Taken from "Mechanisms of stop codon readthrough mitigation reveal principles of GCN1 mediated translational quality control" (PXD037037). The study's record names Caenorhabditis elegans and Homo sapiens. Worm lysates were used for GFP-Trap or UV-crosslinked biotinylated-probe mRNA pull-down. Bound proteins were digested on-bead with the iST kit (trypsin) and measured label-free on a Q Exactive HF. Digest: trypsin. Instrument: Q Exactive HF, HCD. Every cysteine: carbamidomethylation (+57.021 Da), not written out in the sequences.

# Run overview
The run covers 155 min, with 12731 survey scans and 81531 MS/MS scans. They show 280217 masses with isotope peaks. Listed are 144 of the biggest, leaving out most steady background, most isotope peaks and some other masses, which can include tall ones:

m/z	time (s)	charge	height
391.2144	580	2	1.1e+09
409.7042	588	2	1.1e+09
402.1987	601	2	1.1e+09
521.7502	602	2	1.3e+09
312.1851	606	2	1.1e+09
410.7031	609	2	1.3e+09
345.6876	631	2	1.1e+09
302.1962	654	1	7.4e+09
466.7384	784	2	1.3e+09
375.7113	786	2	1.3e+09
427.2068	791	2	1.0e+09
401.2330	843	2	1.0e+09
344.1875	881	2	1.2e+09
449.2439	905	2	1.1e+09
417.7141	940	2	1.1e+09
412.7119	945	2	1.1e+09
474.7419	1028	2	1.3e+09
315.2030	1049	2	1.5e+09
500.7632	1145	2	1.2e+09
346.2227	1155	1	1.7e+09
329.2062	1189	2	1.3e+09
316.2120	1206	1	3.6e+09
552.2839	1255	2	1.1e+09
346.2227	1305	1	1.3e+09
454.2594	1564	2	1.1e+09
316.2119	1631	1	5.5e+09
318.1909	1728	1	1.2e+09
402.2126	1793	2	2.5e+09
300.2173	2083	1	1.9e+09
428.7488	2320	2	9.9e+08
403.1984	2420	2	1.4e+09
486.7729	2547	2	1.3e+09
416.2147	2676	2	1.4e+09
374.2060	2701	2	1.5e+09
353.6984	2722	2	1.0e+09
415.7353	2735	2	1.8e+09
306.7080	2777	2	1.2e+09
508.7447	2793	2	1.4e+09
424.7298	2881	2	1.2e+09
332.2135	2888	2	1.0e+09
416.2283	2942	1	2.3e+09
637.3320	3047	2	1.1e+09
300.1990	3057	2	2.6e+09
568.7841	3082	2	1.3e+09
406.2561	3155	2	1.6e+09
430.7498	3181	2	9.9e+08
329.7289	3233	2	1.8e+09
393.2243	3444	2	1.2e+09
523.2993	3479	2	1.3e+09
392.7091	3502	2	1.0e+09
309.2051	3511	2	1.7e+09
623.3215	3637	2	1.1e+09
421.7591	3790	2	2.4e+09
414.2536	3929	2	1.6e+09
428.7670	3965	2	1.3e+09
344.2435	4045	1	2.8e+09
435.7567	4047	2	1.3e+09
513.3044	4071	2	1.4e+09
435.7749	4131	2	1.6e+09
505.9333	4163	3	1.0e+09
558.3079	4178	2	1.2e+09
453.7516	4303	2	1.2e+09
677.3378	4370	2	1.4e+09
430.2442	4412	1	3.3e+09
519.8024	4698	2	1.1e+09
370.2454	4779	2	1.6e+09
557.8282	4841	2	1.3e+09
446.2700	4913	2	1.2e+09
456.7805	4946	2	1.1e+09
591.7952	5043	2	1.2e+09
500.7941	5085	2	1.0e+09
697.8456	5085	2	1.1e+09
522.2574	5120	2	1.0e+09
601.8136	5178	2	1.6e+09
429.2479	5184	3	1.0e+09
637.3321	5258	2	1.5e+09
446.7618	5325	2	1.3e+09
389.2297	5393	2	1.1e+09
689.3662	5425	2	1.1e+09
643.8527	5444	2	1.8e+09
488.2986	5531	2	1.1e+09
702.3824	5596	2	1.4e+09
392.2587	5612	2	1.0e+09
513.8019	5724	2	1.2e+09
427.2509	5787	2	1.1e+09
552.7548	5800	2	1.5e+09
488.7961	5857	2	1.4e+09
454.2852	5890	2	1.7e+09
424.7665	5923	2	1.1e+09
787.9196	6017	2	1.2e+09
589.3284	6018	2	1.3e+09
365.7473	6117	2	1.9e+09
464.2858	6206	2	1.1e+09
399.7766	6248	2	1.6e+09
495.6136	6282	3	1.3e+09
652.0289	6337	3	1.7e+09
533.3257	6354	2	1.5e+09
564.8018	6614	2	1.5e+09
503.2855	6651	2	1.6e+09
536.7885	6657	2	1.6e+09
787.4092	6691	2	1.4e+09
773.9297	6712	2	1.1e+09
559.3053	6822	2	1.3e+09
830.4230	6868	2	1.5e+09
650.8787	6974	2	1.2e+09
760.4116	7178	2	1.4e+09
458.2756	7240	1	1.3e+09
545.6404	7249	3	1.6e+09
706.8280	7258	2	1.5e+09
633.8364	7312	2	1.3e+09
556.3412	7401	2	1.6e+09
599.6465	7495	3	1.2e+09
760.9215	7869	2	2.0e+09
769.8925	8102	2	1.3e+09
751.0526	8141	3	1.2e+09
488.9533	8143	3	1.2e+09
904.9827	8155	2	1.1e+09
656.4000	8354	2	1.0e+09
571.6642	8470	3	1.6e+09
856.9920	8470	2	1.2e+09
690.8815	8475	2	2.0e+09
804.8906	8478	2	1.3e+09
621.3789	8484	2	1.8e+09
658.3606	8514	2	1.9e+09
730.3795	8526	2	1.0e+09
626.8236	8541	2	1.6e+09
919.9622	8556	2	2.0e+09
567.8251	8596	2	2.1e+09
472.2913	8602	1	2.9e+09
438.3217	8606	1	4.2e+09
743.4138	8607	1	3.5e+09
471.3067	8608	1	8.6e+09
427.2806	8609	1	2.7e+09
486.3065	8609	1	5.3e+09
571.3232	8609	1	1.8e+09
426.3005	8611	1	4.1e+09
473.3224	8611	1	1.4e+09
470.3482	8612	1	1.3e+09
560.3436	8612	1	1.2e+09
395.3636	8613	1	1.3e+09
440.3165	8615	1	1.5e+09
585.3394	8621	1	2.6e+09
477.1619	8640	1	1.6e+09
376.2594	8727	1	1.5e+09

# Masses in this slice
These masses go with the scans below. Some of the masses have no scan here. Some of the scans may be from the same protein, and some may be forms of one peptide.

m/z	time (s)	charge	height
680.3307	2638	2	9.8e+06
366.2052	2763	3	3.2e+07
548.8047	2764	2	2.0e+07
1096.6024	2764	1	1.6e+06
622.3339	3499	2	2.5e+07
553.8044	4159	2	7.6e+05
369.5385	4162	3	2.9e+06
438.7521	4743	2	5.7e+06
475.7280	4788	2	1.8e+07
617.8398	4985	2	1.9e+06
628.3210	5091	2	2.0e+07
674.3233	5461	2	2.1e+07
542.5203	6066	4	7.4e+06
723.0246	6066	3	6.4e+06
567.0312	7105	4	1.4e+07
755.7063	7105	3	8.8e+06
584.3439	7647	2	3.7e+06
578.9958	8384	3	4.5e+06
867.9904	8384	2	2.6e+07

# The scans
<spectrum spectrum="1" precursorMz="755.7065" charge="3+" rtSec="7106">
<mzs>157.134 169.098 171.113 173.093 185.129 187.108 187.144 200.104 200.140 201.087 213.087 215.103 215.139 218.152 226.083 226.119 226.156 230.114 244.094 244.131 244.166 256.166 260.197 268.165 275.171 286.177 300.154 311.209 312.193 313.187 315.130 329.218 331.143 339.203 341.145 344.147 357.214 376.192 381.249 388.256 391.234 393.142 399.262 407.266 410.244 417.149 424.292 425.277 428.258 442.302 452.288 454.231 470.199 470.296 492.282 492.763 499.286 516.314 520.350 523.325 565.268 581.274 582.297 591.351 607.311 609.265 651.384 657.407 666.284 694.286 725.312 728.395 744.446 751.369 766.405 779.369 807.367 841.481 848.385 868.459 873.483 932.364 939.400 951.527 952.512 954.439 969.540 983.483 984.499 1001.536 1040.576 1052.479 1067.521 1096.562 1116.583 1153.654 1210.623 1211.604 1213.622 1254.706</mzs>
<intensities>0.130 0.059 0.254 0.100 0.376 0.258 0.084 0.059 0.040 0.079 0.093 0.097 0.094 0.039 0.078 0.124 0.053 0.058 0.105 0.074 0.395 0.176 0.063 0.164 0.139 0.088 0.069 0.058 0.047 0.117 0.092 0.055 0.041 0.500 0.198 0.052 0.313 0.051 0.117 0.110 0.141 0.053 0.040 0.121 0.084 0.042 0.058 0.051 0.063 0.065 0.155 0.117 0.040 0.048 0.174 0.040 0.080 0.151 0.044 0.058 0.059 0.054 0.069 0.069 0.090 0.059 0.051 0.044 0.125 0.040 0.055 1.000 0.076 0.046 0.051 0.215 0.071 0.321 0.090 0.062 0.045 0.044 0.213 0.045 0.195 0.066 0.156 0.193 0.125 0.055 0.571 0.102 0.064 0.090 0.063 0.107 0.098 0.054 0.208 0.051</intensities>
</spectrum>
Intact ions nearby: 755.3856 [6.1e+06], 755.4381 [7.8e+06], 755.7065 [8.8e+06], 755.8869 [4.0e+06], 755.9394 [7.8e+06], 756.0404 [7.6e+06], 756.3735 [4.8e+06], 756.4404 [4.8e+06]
Candidate: DVEQHGICLPDQESHLFLK
Reliability: 99%
Close rivals: none
Assignments: 260.197 y(2), 407.266 y(3), 520.350 y(4), 657.407 y(5), 744.446 y(6), 873.483 y(7), 1001.536 y(8), 1213.622 y(10), 607.311 y(10)^2, 215.103 b(2), 344.147 b(3), 609.265 b(5), 666.284 b(6), 779.369 b(7), 939.400 b(8), 470.199 b(8)^2, 1052.479 b(9), 492.763 y(8)-NH3^2, 187.108 a(2), 751.369 a(7)
Probable co-eluting peptide: VAENLDNYVTFPK/2 at m/z 755.39, with 171.113 b(2), 244.166 y(2), 300.154 b(3), 391.234 y(3), 492.282 y(4), 591.351 y(5), 868.459 y(7), 983.483 y(8), 1096.562 y(9)

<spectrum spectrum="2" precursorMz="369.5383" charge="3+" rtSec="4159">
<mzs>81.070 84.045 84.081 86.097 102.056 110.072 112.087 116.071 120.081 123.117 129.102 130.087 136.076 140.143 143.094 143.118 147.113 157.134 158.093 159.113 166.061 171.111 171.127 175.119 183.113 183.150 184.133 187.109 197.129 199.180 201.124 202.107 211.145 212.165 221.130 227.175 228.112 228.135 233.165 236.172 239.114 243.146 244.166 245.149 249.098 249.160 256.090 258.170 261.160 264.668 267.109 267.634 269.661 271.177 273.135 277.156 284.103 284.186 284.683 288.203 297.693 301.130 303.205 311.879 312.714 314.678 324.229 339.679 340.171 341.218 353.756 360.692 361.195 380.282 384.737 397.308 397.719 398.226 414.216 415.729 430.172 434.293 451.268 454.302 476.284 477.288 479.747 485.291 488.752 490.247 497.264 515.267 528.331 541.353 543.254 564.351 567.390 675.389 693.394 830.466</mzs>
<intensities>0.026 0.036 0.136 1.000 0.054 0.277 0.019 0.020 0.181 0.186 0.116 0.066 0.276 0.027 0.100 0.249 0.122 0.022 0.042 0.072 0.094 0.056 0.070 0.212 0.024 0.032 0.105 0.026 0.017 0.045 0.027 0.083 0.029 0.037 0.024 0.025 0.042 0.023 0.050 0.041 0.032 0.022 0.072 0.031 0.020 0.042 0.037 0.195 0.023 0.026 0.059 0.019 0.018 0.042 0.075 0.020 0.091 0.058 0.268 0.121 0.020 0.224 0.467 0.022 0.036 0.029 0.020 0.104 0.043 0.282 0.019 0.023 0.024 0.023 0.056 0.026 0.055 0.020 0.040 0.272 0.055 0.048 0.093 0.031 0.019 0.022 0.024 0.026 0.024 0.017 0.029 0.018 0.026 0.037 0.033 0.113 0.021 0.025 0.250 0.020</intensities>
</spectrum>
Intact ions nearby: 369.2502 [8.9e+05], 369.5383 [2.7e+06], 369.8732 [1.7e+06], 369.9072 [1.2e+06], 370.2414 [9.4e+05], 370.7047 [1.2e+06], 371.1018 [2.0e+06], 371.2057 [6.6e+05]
Candidate: LYHELYLR
Reliability: 99%
Close rivals: none
Assignments: 175.119 y(1), 288.203 y(2), 451.268 y(3), 564.351 y(4), 693.394 y(5), 830.466 y(6), 415.729 y(6)^2, 497.264 y(7)^2, 277.156 b(2), 414.216 b(3), 543.254 b(4), 158.093 y(1)-NH3, 271.177 y(2)-NH3, 675.389 y(5)-H2O, 488.752 y(7)-NH3^2, 249.160 a(2), 430.172 internal-YHE, 84.045 immonium E-H2O, 86.097 immonium L/I, 102.056 immonium E, 110.072 immonium H, 112.087 immonium R-NH3, 136.076 immonium Y

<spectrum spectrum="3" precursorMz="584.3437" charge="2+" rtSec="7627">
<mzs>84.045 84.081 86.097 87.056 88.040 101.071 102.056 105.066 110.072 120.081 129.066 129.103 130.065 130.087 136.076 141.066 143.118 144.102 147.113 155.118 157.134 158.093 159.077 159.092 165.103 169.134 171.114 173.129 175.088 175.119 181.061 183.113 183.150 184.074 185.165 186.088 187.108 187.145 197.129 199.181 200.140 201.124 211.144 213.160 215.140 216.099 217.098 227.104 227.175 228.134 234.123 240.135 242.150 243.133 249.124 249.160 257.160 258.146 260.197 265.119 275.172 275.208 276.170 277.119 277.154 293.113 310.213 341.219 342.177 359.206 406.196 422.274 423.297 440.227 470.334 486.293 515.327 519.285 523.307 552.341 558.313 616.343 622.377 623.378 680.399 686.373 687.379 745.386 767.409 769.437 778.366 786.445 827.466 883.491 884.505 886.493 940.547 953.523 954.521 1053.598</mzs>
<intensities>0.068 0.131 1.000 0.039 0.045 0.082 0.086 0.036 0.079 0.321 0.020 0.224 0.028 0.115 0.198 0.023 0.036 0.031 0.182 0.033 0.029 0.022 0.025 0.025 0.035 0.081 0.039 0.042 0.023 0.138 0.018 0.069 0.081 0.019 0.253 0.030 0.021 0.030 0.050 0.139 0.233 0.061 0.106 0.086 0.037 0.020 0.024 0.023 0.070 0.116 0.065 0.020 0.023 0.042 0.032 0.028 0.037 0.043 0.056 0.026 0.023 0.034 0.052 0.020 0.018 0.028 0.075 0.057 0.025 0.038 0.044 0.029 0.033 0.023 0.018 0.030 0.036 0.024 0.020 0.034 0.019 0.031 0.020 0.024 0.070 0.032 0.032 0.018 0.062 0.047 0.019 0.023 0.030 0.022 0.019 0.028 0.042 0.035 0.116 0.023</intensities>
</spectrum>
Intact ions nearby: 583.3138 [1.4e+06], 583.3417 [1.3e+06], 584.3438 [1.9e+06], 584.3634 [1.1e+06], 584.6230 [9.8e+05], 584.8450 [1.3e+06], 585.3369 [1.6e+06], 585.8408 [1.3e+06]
Candidate: NLIEYIFKK
Reliability: 95%
Close rivals: none
Assignments: 147.113 y(1), 275.208 y(2), 422.274 y(3), 827.466 y(6), 940.547 y(7), 228.134 b(2), 341.219 b(3), 129.103 y(1)-H2O, 130.087 y(1)-NH3, 87.056 a(1), 200.140 a(2), 406.196 internal-IEY, 519.285 internal-LIEY, 84.045 immonium E-H2O, 84.081 immonium K-NH3, 86.097 immonium L/I, 102.056 immonium E, 120.081 immonium F, 136.076 immonium Y

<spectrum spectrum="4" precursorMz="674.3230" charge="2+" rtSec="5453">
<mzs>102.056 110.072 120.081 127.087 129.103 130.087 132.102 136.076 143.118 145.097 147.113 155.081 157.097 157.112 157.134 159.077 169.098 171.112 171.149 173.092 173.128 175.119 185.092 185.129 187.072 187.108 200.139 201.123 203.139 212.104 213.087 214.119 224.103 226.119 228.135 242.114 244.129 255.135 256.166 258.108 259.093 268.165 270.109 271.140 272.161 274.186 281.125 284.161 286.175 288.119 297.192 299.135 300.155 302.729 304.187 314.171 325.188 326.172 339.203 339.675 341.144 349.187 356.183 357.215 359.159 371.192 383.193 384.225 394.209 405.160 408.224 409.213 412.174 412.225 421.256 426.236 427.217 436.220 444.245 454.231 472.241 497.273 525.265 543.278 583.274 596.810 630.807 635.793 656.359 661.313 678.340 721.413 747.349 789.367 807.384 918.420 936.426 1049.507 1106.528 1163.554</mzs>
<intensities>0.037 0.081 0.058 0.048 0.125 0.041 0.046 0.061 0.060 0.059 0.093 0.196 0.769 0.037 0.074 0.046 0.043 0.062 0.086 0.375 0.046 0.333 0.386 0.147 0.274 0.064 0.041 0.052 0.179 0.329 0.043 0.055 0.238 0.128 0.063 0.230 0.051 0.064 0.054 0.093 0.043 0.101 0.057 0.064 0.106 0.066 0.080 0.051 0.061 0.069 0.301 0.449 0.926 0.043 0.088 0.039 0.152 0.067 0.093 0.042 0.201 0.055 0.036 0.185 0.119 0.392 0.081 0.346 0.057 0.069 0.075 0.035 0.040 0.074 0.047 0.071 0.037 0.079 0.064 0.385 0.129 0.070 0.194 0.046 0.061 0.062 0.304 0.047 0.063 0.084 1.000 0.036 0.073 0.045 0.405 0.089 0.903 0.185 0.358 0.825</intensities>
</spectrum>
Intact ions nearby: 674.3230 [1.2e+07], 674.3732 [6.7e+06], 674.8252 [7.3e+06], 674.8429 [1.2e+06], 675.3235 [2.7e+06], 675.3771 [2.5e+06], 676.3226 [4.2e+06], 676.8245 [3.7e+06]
Candidate: SPGGIEEPCFVR
Reliability: 99%
Close rivals: none
Assignments: 175.119 y(1), 274.186 y(2), 421.256 y(3), 678.340 y(5), 807.384 y(6), 936.426 y(7), 1049.507 y(8), 1106.528 y(9), 1163.554 y(10), 630.807 y(11)^2, 185.092 b(2), 242.114 b(3), 299.135 b(4), 661.313 y(5)-NH3, 789.367 y(6)-H2O, 918.420 y(7)-H2O, 224.103 b(3)-H2O, 281.125 b(4)-H2O, 394.209 b(5)-H2O, 157.097 a(2), 214.119 a(3), 271.140 a(4), 127.087 internal-PG-CO, 143.118 internal-GI-CO, 155.081 internal-PG, 171.112 internal-GI, 212.104 internal-PGG, 228.135 internal-GGI, 259.093 internal-EE, 300.155 internal-GIE, 325.188 internal-PGGI, 405.160 internal-PCF, 454.231 internal-PGGIE, 583.274 internal-PGGIEE, 102.056 immonium E, 120.081 immonium F

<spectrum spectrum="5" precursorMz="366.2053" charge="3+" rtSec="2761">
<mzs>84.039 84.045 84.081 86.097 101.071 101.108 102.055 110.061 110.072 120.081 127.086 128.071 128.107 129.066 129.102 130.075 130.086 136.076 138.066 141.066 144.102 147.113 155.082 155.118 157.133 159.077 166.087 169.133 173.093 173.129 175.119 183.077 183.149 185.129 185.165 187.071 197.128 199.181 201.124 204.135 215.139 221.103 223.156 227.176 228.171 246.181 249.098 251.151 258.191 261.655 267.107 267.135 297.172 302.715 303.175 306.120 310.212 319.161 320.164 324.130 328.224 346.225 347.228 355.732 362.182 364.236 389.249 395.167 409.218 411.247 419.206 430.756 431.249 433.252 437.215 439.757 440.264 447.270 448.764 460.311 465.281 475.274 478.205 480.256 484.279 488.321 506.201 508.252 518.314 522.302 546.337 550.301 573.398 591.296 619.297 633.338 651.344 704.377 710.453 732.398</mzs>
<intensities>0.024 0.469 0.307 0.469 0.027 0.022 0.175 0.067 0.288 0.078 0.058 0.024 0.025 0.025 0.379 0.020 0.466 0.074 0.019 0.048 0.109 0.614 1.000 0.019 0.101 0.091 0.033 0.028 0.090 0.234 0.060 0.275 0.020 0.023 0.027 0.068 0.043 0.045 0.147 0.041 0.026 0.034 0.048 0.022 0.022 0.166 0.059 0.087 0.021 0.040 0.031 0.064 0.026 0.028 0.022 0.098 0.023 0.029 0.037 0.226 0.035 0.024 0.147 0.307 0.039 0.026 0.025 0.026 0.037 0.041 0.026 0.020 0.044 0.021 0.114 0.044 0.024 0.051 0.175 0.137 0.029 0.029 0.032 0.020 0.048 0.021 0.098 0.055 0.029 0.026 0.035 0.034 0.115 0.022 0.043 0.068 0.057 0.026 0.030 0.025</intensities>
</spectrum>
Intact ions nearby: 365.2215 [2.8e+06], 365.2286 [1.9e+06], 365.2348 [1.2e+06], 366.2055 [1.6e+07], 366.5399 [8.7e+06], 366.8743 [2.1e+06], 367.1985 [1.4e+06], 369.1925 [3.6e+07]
Candidate: EAGEHLITVK
Reliability: 99%
Close rivals: none
Assignments: 147.113 y(1), 246.181 y(2), 347.228 y(3), 460.311 y(4), 573.398 y(5), 710.453 y(6), 355.732 y(6)^2, 448.764 y(8)^2, 484.279 y(9)^2, 129.102 y(1)-H2O, 130.086 y(1)-NH3, 228.171 y(2)-H2O, 411.247 y(7)-H2O^2, 439.757 y(8)-H2O^2, 475.274 y(9)-H2O^2, 183.077 b(2)-H2O, 506.201 b(5)-H2O, 102.055 a(1), 173.093 a(2), 306.120 internal-GEH-H2O, 310.212 internal-LIT-H2O, 324.130 internal-GEH, 328.224 internal-LIT, 364.236 internal-HLI, 395.167 internal-AGEH, 437.215 internal-GEHL, 465.281 internal-HLIT, 84.045 immonium E-H2O, 84.081 immonium K-NH3, 86.097 immonium L/I, 101.108 immonium K, 110.072 immonium H

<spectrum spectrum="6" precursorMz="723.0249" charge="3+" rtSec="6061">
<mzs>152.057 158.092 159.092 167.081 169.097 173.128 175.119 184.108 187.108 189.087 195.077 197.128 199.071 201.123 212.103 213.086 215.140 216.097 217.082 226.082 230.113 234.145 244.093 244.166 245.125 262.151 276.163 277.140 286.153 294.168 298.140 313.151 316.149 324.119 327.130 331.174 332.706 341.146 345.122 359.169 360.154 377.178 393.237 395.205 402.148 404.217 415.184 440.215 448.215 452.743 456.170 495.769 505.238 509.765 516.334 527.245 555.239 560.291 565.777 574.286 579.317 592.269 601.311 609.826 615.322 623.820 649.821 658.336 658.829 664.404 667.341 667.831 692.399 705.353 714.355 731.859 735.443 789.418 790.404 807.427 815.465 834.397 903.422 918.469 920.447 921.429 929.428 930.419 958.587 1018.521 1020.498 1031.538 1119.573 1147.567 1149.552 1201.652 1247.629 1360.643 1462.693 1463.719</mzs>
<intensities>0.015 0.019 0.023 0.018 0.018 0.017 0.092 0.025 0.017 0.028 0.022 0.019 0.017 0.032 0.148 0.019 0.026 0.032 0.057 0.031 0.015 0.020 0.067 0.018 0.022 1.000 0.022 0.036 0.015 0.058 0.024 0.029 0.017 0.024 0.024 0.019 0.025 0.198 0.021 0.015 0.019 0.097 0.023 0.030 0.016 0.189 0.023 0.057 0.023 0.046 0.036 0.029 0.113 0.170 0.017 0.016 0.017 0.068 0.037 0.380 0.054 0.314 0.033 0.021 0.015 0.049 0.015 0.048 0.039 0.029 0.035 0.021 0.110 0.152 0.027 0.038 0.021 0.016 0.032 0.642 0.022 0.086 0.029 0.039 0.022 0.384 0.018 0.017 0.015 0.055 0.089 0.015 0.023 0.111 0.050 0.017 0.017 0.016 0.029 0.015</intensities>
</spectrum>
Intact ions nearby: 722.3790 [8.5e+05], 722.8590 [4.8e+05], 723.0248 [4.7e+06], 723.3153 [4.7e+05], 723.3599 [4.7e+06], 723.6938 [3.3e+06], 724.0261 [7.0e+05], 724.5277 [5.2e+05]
Candidate: HRVWLDPNEVSEISGAN(deam)SR
Reliability: 99%
Close rivals: none
Assignments: 175.119 y(1), 262.151 y(2), 377.178 y(3), 448.215 y(4), 505.238 y(5), 592.269 y(6), 705.353 y(7), 834.397 y(8), 921.429 y(9), 1020.498 y(10), 1360.643 y(13), 294.168 b(2), 393.237 b(3), 579.317 b(4), 692.399 b(5), 807.427 b(6), 404.217 b(6)^2, 452.743 b(7)^2, 1018.521 b(8), 509.765 b(8)^2, 1147.567 b(9), 574.286 b(9)^2, 623.820 b(10)^2, 667.341 b(11)^2, 731.859 b(12)^2, 158.092 y(1)-NH3, 245.125 y(2)-NH3, 359.169 y(3)-H2O, 360.154 y(3)-NH3, 216.097 y(4)-NH3^2, 903.422 y(9)-H2O, 277.140 b(2)-NH3, 789.418 b(6)-H2O, 790.404 b(6)-NH3, 565.777 b(9)-NH3^2, 658.336 b(11)-H2O^2, 658.829 b(11)-NH3^2, 664.404 a(5), 1119.573 a(9), 169.097 internal-VS-H2O, 173.128 internal-IS-CO, 184.108 internal-PN-CO, 187.108 internal-VS, 189.087 internal-SE-CO, 199.071 internal-SE-H2O, 201.123 internal-IS, 212.103 internal-PN, 213.086 internal-DP, 217.082 internal-SE, 226.082 internal-NE-H2O, 244.093 internal-NE, 286.153 internal-VW, 298.140 internal-EVS-H2O, 316.149 internal-EVS, 327.130 internal-DPN, 341.146 internal-PNE, 440.215 internal-LDPN, 456.170 internal-DPNE, 527.245 internal-PNEVS, 159.092 immonium W

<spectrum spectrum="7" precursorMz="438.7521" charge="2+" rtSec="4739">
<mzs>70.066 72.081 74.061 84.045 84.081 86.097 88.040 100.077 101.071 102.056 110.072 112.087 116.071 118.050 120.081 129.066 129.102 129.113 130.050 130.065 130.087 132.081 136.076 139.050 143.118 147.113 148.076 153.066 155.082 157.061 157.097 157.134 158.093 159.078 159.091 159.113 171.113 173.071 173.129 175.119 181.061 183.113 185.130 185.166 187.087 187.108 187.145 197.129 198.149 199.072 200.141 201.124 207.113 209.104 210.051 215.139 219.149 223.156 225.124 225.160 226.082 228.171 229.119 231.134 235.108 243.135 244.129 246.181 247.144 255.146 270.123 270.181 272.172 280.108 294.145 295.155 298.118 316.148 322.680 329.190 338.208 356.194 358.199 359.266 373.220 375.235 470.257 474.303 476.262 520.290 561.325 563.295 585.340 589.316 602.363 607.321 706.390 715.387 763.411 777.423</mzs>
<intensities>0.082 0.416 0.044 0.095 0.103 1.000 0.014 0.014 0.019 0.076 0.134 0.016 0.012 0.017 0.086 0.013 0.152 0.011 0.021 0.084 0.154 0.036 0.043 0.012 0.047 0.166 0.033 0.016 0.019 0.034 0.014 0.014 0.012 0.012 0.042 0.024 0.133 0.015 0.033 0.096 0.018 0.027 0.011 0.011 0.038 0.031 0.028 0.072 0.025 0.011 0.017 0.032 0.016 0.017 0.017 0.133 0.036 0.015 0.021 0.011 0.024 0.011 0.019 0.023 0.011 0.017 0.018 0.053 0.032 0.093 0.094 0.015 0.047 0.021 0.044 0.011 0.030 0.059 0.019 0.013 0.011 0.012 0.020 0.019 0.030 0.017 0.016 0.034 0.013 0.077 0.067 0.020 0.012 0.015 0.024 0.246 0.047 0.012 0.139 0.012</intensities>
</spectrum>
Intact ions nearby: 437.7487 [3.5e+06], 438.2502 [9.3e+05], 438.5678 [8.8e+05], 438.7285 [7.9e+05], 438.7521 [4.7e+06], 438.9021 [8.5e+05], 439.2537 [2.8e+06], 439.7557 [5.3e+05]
Candidate: LGVSFTPR
Reliability: 99%
Close rivals: none
Assignments: 175.119 y(1), 272.172 y(2), 373.220 y(3), 520.290 y(4), 607.321 y(5), 706.390 y(6), 763.411 y(7), 171.113 b(2), 270.181 b(3), 158.093 y(1)-NH3, 255.146 y(2)-NH3, 356.194 y(3)-NH3, 589.316 y(5)-H2O, 143.118 a(2), 129.102 internal-GV-CO, 157.097 internal-GV, 159.113 internal-VS-CO, 187.108 internal-VS, 207.113 internal-SF-CO, 235.108 internal-SF, 244.129 internal-GVS, 70.066 immonium P, 72.081 immonium V, 74.061 immonium T, 86.097 immonium L/I, 112.087 immonium R-NH3, 120.081 immonium F, 129.113 immonium R

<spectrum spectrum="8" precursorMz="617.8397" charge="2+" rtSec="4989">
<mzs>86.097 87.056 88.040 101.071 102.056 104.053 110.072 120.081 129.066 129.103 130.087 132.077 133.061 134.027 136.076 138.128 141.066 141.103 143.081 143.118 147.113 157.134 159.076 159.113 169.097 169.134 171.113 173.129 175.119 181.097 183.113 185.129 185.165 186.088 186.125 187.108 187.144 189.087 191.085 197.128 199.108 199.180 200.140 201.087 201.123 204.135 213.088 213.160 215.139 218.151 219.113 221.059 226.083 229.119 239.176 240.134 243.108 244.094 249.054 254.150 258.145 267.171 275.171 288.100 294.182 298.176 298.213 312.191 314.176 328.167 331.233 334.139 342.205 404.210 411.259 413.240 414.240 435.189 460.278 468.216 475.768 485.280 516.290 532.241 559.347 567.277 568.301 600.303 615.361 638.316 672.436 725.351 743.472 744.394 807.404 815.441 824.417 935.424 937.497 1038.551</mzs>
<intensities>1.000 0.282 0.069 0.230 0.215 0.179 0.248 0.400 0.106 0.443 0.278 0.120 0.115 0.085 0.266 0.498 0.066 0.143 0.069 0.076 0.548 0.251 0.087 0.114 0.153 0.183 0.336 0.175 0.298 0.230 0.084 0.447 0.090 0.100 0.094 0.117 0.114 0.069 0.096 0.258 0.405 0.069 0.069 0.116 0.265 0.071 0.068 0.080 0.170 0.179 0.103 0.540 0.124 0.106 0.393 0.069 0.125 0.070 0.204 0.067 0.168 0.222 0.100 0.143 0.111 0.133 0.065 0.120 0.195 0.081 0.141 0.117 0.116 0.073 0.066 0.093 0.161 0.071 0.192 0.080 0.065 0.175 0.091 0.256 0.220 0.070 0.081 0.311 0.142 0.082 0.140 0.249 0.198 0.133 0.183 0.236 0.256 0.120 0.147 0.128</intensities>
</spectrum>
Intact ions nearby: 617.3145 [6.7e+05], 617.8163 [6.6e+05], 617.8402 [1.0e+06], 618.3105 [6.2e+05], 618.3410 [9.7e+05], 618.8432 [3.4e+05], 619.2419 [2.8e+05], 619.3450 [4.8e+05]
Candidate: VPTIVSAYEQK
Reliability: 99%
Close rivals: none
Assignments: 147.113 y(1), 275.171 y(2), 404.210 y(3), 567.277 y(4), 638.316 y(5), 725.351 y(6), 824.417 y(7), 937.497 y(8), 1038.551 y(9), 568.301 y(10)^2, 197.128 b(2), 298.176 b(3), 411.259 b(4), 129.103 y(1)-H2O, 130.087 y(1)-NH3, 258.145 y(2)-NH3, 169.134 a(2), 294.182 internal-PTI-H2O, 312.191 internal-PTI, 86.097 immonium L/I, 101.071 immonium Q, 102.056 immonium E, 136.076 immonium Y
Probable co-eluting peptide: MSSLAEVNLNR/2 at m/z 617.32, with 175.119 y(1), 516.290 y(4), 615.361 y(5), 744.394 y(6), 815.441 y(7)

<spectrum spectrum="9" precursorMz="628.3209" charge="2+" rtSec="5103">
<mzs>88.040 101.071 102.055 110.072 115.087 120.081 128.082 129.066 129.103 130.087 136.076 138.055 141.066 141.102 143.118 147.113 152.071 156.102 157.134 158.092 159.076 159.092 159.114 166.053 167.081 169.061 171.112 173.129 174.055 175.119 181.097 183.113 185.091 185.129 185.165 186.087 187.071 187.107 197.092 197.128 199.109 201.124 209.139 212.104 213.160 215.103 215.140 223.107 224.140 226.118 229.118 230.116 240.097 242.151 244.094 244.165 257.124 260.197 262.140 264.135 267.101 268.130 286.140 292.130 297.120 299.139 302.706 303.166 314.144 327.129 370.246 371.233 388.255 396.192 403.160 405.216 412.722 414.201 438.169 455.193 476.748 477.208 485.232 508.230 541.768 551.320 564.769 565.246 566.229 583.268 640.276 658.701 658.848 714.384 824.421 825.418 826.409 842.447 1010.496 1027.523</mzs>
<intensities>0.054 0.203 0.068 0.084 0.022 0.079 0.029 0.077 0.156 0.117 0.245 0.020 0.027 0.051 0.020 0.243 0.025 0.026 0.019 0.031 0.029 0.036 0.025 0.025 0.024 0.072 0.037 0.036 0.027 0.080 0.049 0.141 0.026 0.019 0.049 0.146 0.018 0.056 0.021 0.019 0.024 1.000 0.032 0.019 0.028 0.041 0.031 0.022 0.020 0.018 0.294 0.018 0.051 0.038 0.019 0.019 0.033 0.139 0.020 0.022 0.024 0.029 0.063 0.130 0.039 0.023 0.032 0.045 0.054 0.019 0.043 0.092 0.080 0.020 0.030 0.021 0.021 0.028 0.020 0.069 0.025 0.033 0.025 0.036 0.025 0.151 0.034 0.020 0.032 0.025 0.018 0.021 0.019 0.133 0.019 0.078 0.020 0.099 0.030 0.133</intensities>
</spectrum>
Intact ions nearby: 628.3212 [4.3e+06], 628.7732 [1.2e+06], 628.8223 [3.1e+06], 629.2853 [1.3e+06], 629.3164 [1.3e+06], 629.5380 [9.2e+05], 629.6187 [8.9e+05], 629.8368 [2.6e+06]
Candidate: DLGQQYYQLK
Reliability: 99%
Close rivals: none
Assignments: 147.113 y(1), 260.197 y(2), 388.255 y(3), 551.320 y(4), 714.384 y(5), 842.447 y(6), 1027.523 y(8), 229.118 b(2), 286.140 b(3), 414.201 b(4), 129.103 y(1)-H2O, 130.087 y(1)-NH3, 370.246 y(3)-H2O, 371.233 y(3)-NH3, 825.418 y(6)-NH3, 1010.496 y(8)-NH3, 268.130 b(3)-H2O, 396.192 b(4)-H2O, 88.040 a(1), 201.124 a(2), 143.118 internal-LG-CO, 158.092 internal-GQ-CO, 171.112 internal-LG, 186.087 internal-GQ, 242.151 internal-QL, 257.124 internal-QQ, 264.135 internal-QY-CO, 292.130 internal-QY, 405.216 internal-YQL, 455.193 internal-QYY, 477.208 internal-GQQY, 101.071 immonium Q, 136.076 immonium Y

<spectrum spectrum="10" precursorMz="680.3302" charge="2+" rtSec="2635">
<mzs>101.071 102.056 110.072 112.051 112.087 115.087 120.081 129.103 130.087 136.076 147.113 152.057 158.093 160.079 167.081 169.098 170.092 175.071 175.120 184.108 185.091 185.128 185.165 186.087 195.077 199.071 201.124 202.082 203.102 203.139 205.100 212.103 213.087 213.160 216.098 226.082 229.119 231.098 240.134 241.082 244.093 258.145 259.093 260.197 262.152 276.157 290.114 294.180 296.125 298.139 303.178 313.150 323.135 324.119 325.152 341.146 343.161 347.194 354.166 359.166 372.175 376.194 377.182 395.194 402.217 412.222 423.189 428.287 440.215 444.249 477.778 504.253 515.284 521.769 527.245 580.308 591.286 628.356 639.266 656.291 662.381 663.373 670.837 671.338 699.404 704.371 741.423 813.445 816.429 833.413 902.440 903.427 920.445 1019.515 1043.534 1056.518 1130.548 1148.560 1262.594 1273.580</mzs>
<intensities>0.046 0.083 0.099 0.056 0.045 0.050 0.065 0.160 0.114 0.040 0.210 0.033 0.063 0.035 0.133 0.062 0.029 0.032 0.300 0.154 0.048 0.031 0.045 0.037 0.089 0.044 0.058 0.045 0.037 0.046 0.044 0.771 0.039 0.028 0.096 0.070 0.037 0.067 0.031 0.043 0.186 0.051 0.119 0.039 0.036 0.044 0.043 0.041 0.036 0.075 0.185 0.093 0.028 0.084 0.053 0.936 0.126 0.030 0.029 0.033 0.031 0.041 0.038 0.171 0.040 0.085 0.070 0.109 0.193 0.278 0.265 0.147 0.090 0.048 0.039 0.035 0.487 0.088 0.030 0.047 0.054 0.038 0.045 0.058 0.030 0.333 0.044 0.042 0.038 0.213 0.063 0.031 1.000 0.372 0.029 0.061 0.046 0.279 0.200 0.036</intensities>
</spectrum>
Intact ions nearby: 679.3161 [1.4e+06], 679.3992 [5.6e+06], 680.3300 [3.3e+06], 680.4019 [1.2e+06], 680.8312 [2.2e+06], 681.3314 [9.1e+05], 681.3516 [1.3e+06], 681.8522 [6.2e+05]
Candidate: PNEVSEISGANSR
Reliability: 99%
Close rivals: none
Assignments: 175.120 y(1), 262.152 y(2), 376.194 y(3), 504.253 y(5), 591.286 y(6), 704.371 y(7), 833.413 y(8), 920.445 y(9), 1019.515 y(10), 1148.560 y(11), 1262.594 y(12), 212.103 b(2), 341.146 b(3), 440.215 b(4), 527.245 b(5), 656.291 b(6), 158.093 y(1)-NH3, 359.166 y(3)-NH3, 902.440 y(9)-H2O, 903.427 y(9)-NH3, 1130.548 y(11)-H2O, 195.077 b(2)-NH3, 323.135 b(3)-H2O, 324.119 b(3)-NH3, 423.189 b(4)-NH3, 639.266 b(6)-NH3, 184.108 a(2), 313.150 a(3), 412.222 a(4), 186.087 internal-AN, 201.124 internal-IS, 202.082 internal-NS, 216.098 internal-SGA, 226.082 internal-NE-H2O, 229.119 internal-EV, 240.134 internal-ISG-H2O, 244.093 internal-NE, 258.145 internal-ISG, 325.152 internal-NEV-H2O, 343.161 internal-NEV, 102.056 immonium E, 112.087 immonium R-NH3

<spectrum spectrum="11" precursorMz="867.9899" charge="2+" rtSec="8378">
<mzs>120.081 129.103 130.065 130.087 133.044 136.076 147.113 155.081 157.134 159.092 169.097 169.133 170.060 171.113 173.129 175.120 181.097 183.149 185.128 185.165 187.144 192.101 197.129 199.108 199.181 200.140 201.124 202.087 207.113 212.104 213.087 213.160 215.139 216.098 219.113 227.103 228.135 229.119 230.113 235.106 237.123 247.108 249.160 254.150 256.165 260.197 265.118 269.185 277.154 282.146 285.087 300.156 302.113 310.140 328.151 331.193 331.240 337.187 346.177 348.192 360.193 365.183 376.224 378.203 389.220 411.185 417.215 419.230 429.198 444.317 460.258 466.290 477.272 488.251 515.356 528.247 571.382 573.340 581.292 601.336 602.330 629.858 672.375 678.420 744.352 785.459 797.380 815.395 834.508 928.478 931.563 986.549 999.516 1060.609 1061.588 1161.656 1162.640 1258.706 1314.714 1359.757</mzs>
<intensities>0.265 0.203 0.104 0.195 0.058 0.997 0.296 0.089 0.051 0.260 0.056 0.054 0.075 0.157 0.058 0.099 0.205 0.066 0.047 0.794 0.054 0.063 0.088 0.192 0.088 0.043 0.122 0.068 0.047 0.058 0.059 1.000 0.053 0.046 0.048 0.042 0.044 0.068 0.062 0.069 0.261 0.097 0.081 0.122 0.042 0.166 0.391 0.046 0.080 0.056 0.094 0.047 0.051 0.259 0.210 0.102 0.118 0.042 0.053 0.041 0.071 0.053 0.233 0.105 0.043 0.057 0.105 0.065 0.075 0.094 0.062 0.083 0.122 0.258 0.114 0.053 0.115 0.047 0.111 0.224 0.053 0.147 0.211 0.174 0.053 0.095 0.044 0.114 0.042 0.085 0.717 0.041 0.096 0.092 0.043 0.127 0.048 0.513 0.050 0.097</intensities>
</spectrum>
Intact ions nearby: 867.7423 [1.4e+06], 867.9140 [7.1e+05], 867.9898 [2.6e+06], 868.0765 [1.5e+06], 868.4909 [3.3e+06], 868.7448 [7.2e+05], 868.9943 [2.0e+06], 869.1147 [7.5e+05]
Candidate: VLYTPTEPGVYAIAIK
Reliability: 99%
Close rivals: none
Assignments: 147.113 y(1), 260.197 y(2), 444.317 y(4), 515.356 y(5), 678.420 y(6), 834.508 y(8), 931.563 y(9), 466.290 y(9)^2, 1060.609 y(10), 1161.656 y(11), 1258.706 y(12), 629.858 y(12)^2, 1359.757 y(13), 213.160 b(2), 376.224 b(3), 477.272 b(4), 129.103 y(1)-H2O, 130.087 y(1)-NH3, 185.165 a(2), 155.081 internal-PG, 157.134 internal-AI-CO, 171.113 internal-TP-CO, 181.097 internal-TP-H2O, 185.128 internal-AI, 199.108 internal-TP, 227.103 internal-EP, 237.123 internal-YT-CO, 247.108 internal-YT-H2O, 249.160 internal-LY-CO, 254.150 internal-PGV, 256.165 internal-AIA, 265.118 internal-YT, 277.154 internal-LY, 282.146 internal-TPT-H2O, 300.156 internal-TPT, 310.140 internal-PTE-H2O, 328.151 internal-PTE, 348.192 internal-YAI, 360.193 internal-LYT-H2O, 378.203 internal-LYT, 417.215 internal-PGVY, 419.230 internal-YAIA, 429.198 internal-TPTE, 488.251 internal-PGVYA, 581.292 internal-PTEPGV, 601.336 internal-PGVYAI, 136.076 immonium Y

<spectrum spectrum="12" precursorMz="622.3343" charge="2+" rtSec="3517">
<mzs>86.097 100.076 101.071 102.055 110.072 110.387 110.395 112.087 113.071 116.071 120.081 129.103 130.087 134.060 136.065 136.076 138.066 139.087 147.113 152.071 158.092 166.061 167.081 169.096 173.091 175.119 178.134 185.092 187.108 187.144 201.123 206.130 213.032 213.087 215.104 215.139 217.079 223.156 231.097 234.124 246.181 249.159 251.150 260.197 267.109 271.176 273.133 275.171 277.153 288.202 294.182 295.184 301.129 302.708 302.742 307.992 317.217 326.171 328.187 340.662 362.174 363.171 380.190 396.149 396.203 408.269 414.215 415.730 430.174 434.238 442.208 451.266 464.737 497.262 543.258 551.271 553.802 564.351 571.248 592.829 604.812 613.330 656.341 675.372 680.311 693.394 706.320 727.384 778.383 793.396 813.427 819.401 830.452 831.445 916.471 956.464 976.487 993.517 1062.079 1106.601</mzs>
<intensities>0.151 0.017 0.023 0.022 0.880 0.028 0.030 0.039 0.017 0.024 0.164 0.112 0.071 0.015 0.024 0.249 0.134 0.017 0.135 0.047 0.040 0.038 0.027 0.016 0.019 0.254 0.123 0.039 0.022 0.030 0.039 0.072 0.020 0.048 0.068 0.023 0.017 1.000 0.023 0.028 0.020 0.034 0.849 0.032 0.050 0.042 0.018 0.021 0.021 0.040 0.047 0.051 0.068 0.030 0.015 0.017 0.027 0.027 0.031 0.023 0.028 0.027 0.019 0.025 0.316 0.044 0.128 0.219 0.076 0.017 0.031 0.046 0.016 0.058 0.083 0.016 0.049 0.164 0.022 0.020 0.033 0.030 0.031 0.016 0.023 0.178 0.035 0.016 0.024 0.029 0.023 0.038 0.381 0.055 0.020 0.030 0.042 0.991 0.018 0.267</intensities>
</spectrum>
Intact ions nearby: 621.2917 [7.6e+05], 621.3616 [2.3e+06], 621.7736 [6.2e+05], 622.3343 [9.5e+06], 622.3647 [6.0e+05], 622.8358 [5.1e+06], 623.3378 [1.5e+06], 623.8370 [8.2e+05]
Compared with scan 2, the neutral mass is about 137.06 Da heavier. Recurring here: scan 2's y(1), y(2), y(3), y(4), y(5), y(6), y(6)^2 and y(7)^2. Moved by the same mass: scan 2's b(2) to 414.215 (b(3) here), b(3) to 551.271 (b(4) here), b(4) to 680.311 (b(5) here).
Candidate: HLYHELYLR
Reliability: 99%
Close rivals: none
Assignments: 175.119 y(1), 288.202 y(2), 451.266 y(3), 564.351 y(4), 693.394 y(5), 830.452 y(6), 415.730 y(6)^2, 993.517 y(7), 497.262 y(7)^2, 1106.601 y(8), 553.802 y(8)^2, 251.150 b(2), 414.215 b(3), 551.271 b(4), 680.311 b(5), 340.662 b(5)^2, 793.396 b(6), 956.464 b(7), 158.092 y(1)-NH3, 271.176 y(2)-NH3, 434.238 y(3)-NH3, 813.427 y(6)-NH3, 976.487 y(7)-NH3, 396.203 b(3)-H2O, 223.156 a(2), 613.330 p-H2O^2, 249.159 internal-LY-CO, 267.109 internal-HE, 273.133 internal-YH-CO, 277.153 internal-LY, 301.129 internal-YH, 380.190 internal-HEL, 430.174 internal-YHE, 543.258 internal-LYHE, 86.097 immonium L/I, 102.055 immonium E, 110.072 immonium H, 112.087 immonium R-NH3, 136.076 immonium Y

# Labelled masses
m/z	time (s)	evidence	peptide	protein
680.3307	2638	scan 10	PNEVSEISGANSR	rpl-19
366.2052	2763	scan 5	EAGEHLITVK	fln-1
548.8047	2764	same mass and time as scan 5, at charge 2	EAGEHLITVK	fln-1
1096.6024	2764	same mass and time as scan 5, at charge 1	EAGEHLITVK	fln-1
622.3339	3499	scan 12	HLYHELYLR	rpl-19
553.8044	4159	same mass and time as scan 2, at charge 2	LYHELYLR	rpl-19
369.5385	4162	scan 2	LYHELYLR	rpl-19
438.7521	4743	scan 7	LGVSFTPR	fln-1
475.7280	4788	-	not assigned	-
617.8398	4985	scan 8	VPTIVSAYEQK	rod-1
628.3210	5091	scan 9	DLGQQYYQLK	fln-1
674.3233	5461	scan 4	SPGGIEEPCFVR	fln-1
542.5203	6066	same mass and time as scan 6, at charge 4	HRVWLDPNEVSEISGAN(deam)SR	rpl-19
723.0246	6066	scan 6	HRVWLDPNEVSEISGAN(deam)SR	rpl-19
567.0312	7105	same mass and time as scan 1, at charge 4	DVEQHGICLPDQESHLFLK	fln-1
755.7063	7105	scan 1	DVEQHGICLPDQESHLFLK	fln-1
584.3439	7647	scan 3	NLIEYIFKK	rpl-19
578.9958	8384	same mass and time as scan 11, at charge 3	VLYTPTEPGVYAIAIK	fln-1
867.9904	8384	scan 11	VLYTPTEPGVYAIAIK	fln-1

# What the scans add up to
- Scans 1, 4, 5, 7, 9 and 11: 6 peptides of Calponin-homology (CH) domain-containing protein (fln-1, U4PBJ9). These scans cover residues 1603-1614, 1621-1638, 1718-1733, 1763-1781 and 1808-1817 of its 2259 residues.
- Scans 2, 3, 6, 10 and 12: 5 peptides of Large ribosomal subunit protein eL19 (rpl-19, O02639). These scans cover residues 20-38, 118-126 and 137-145 of its 198 residues.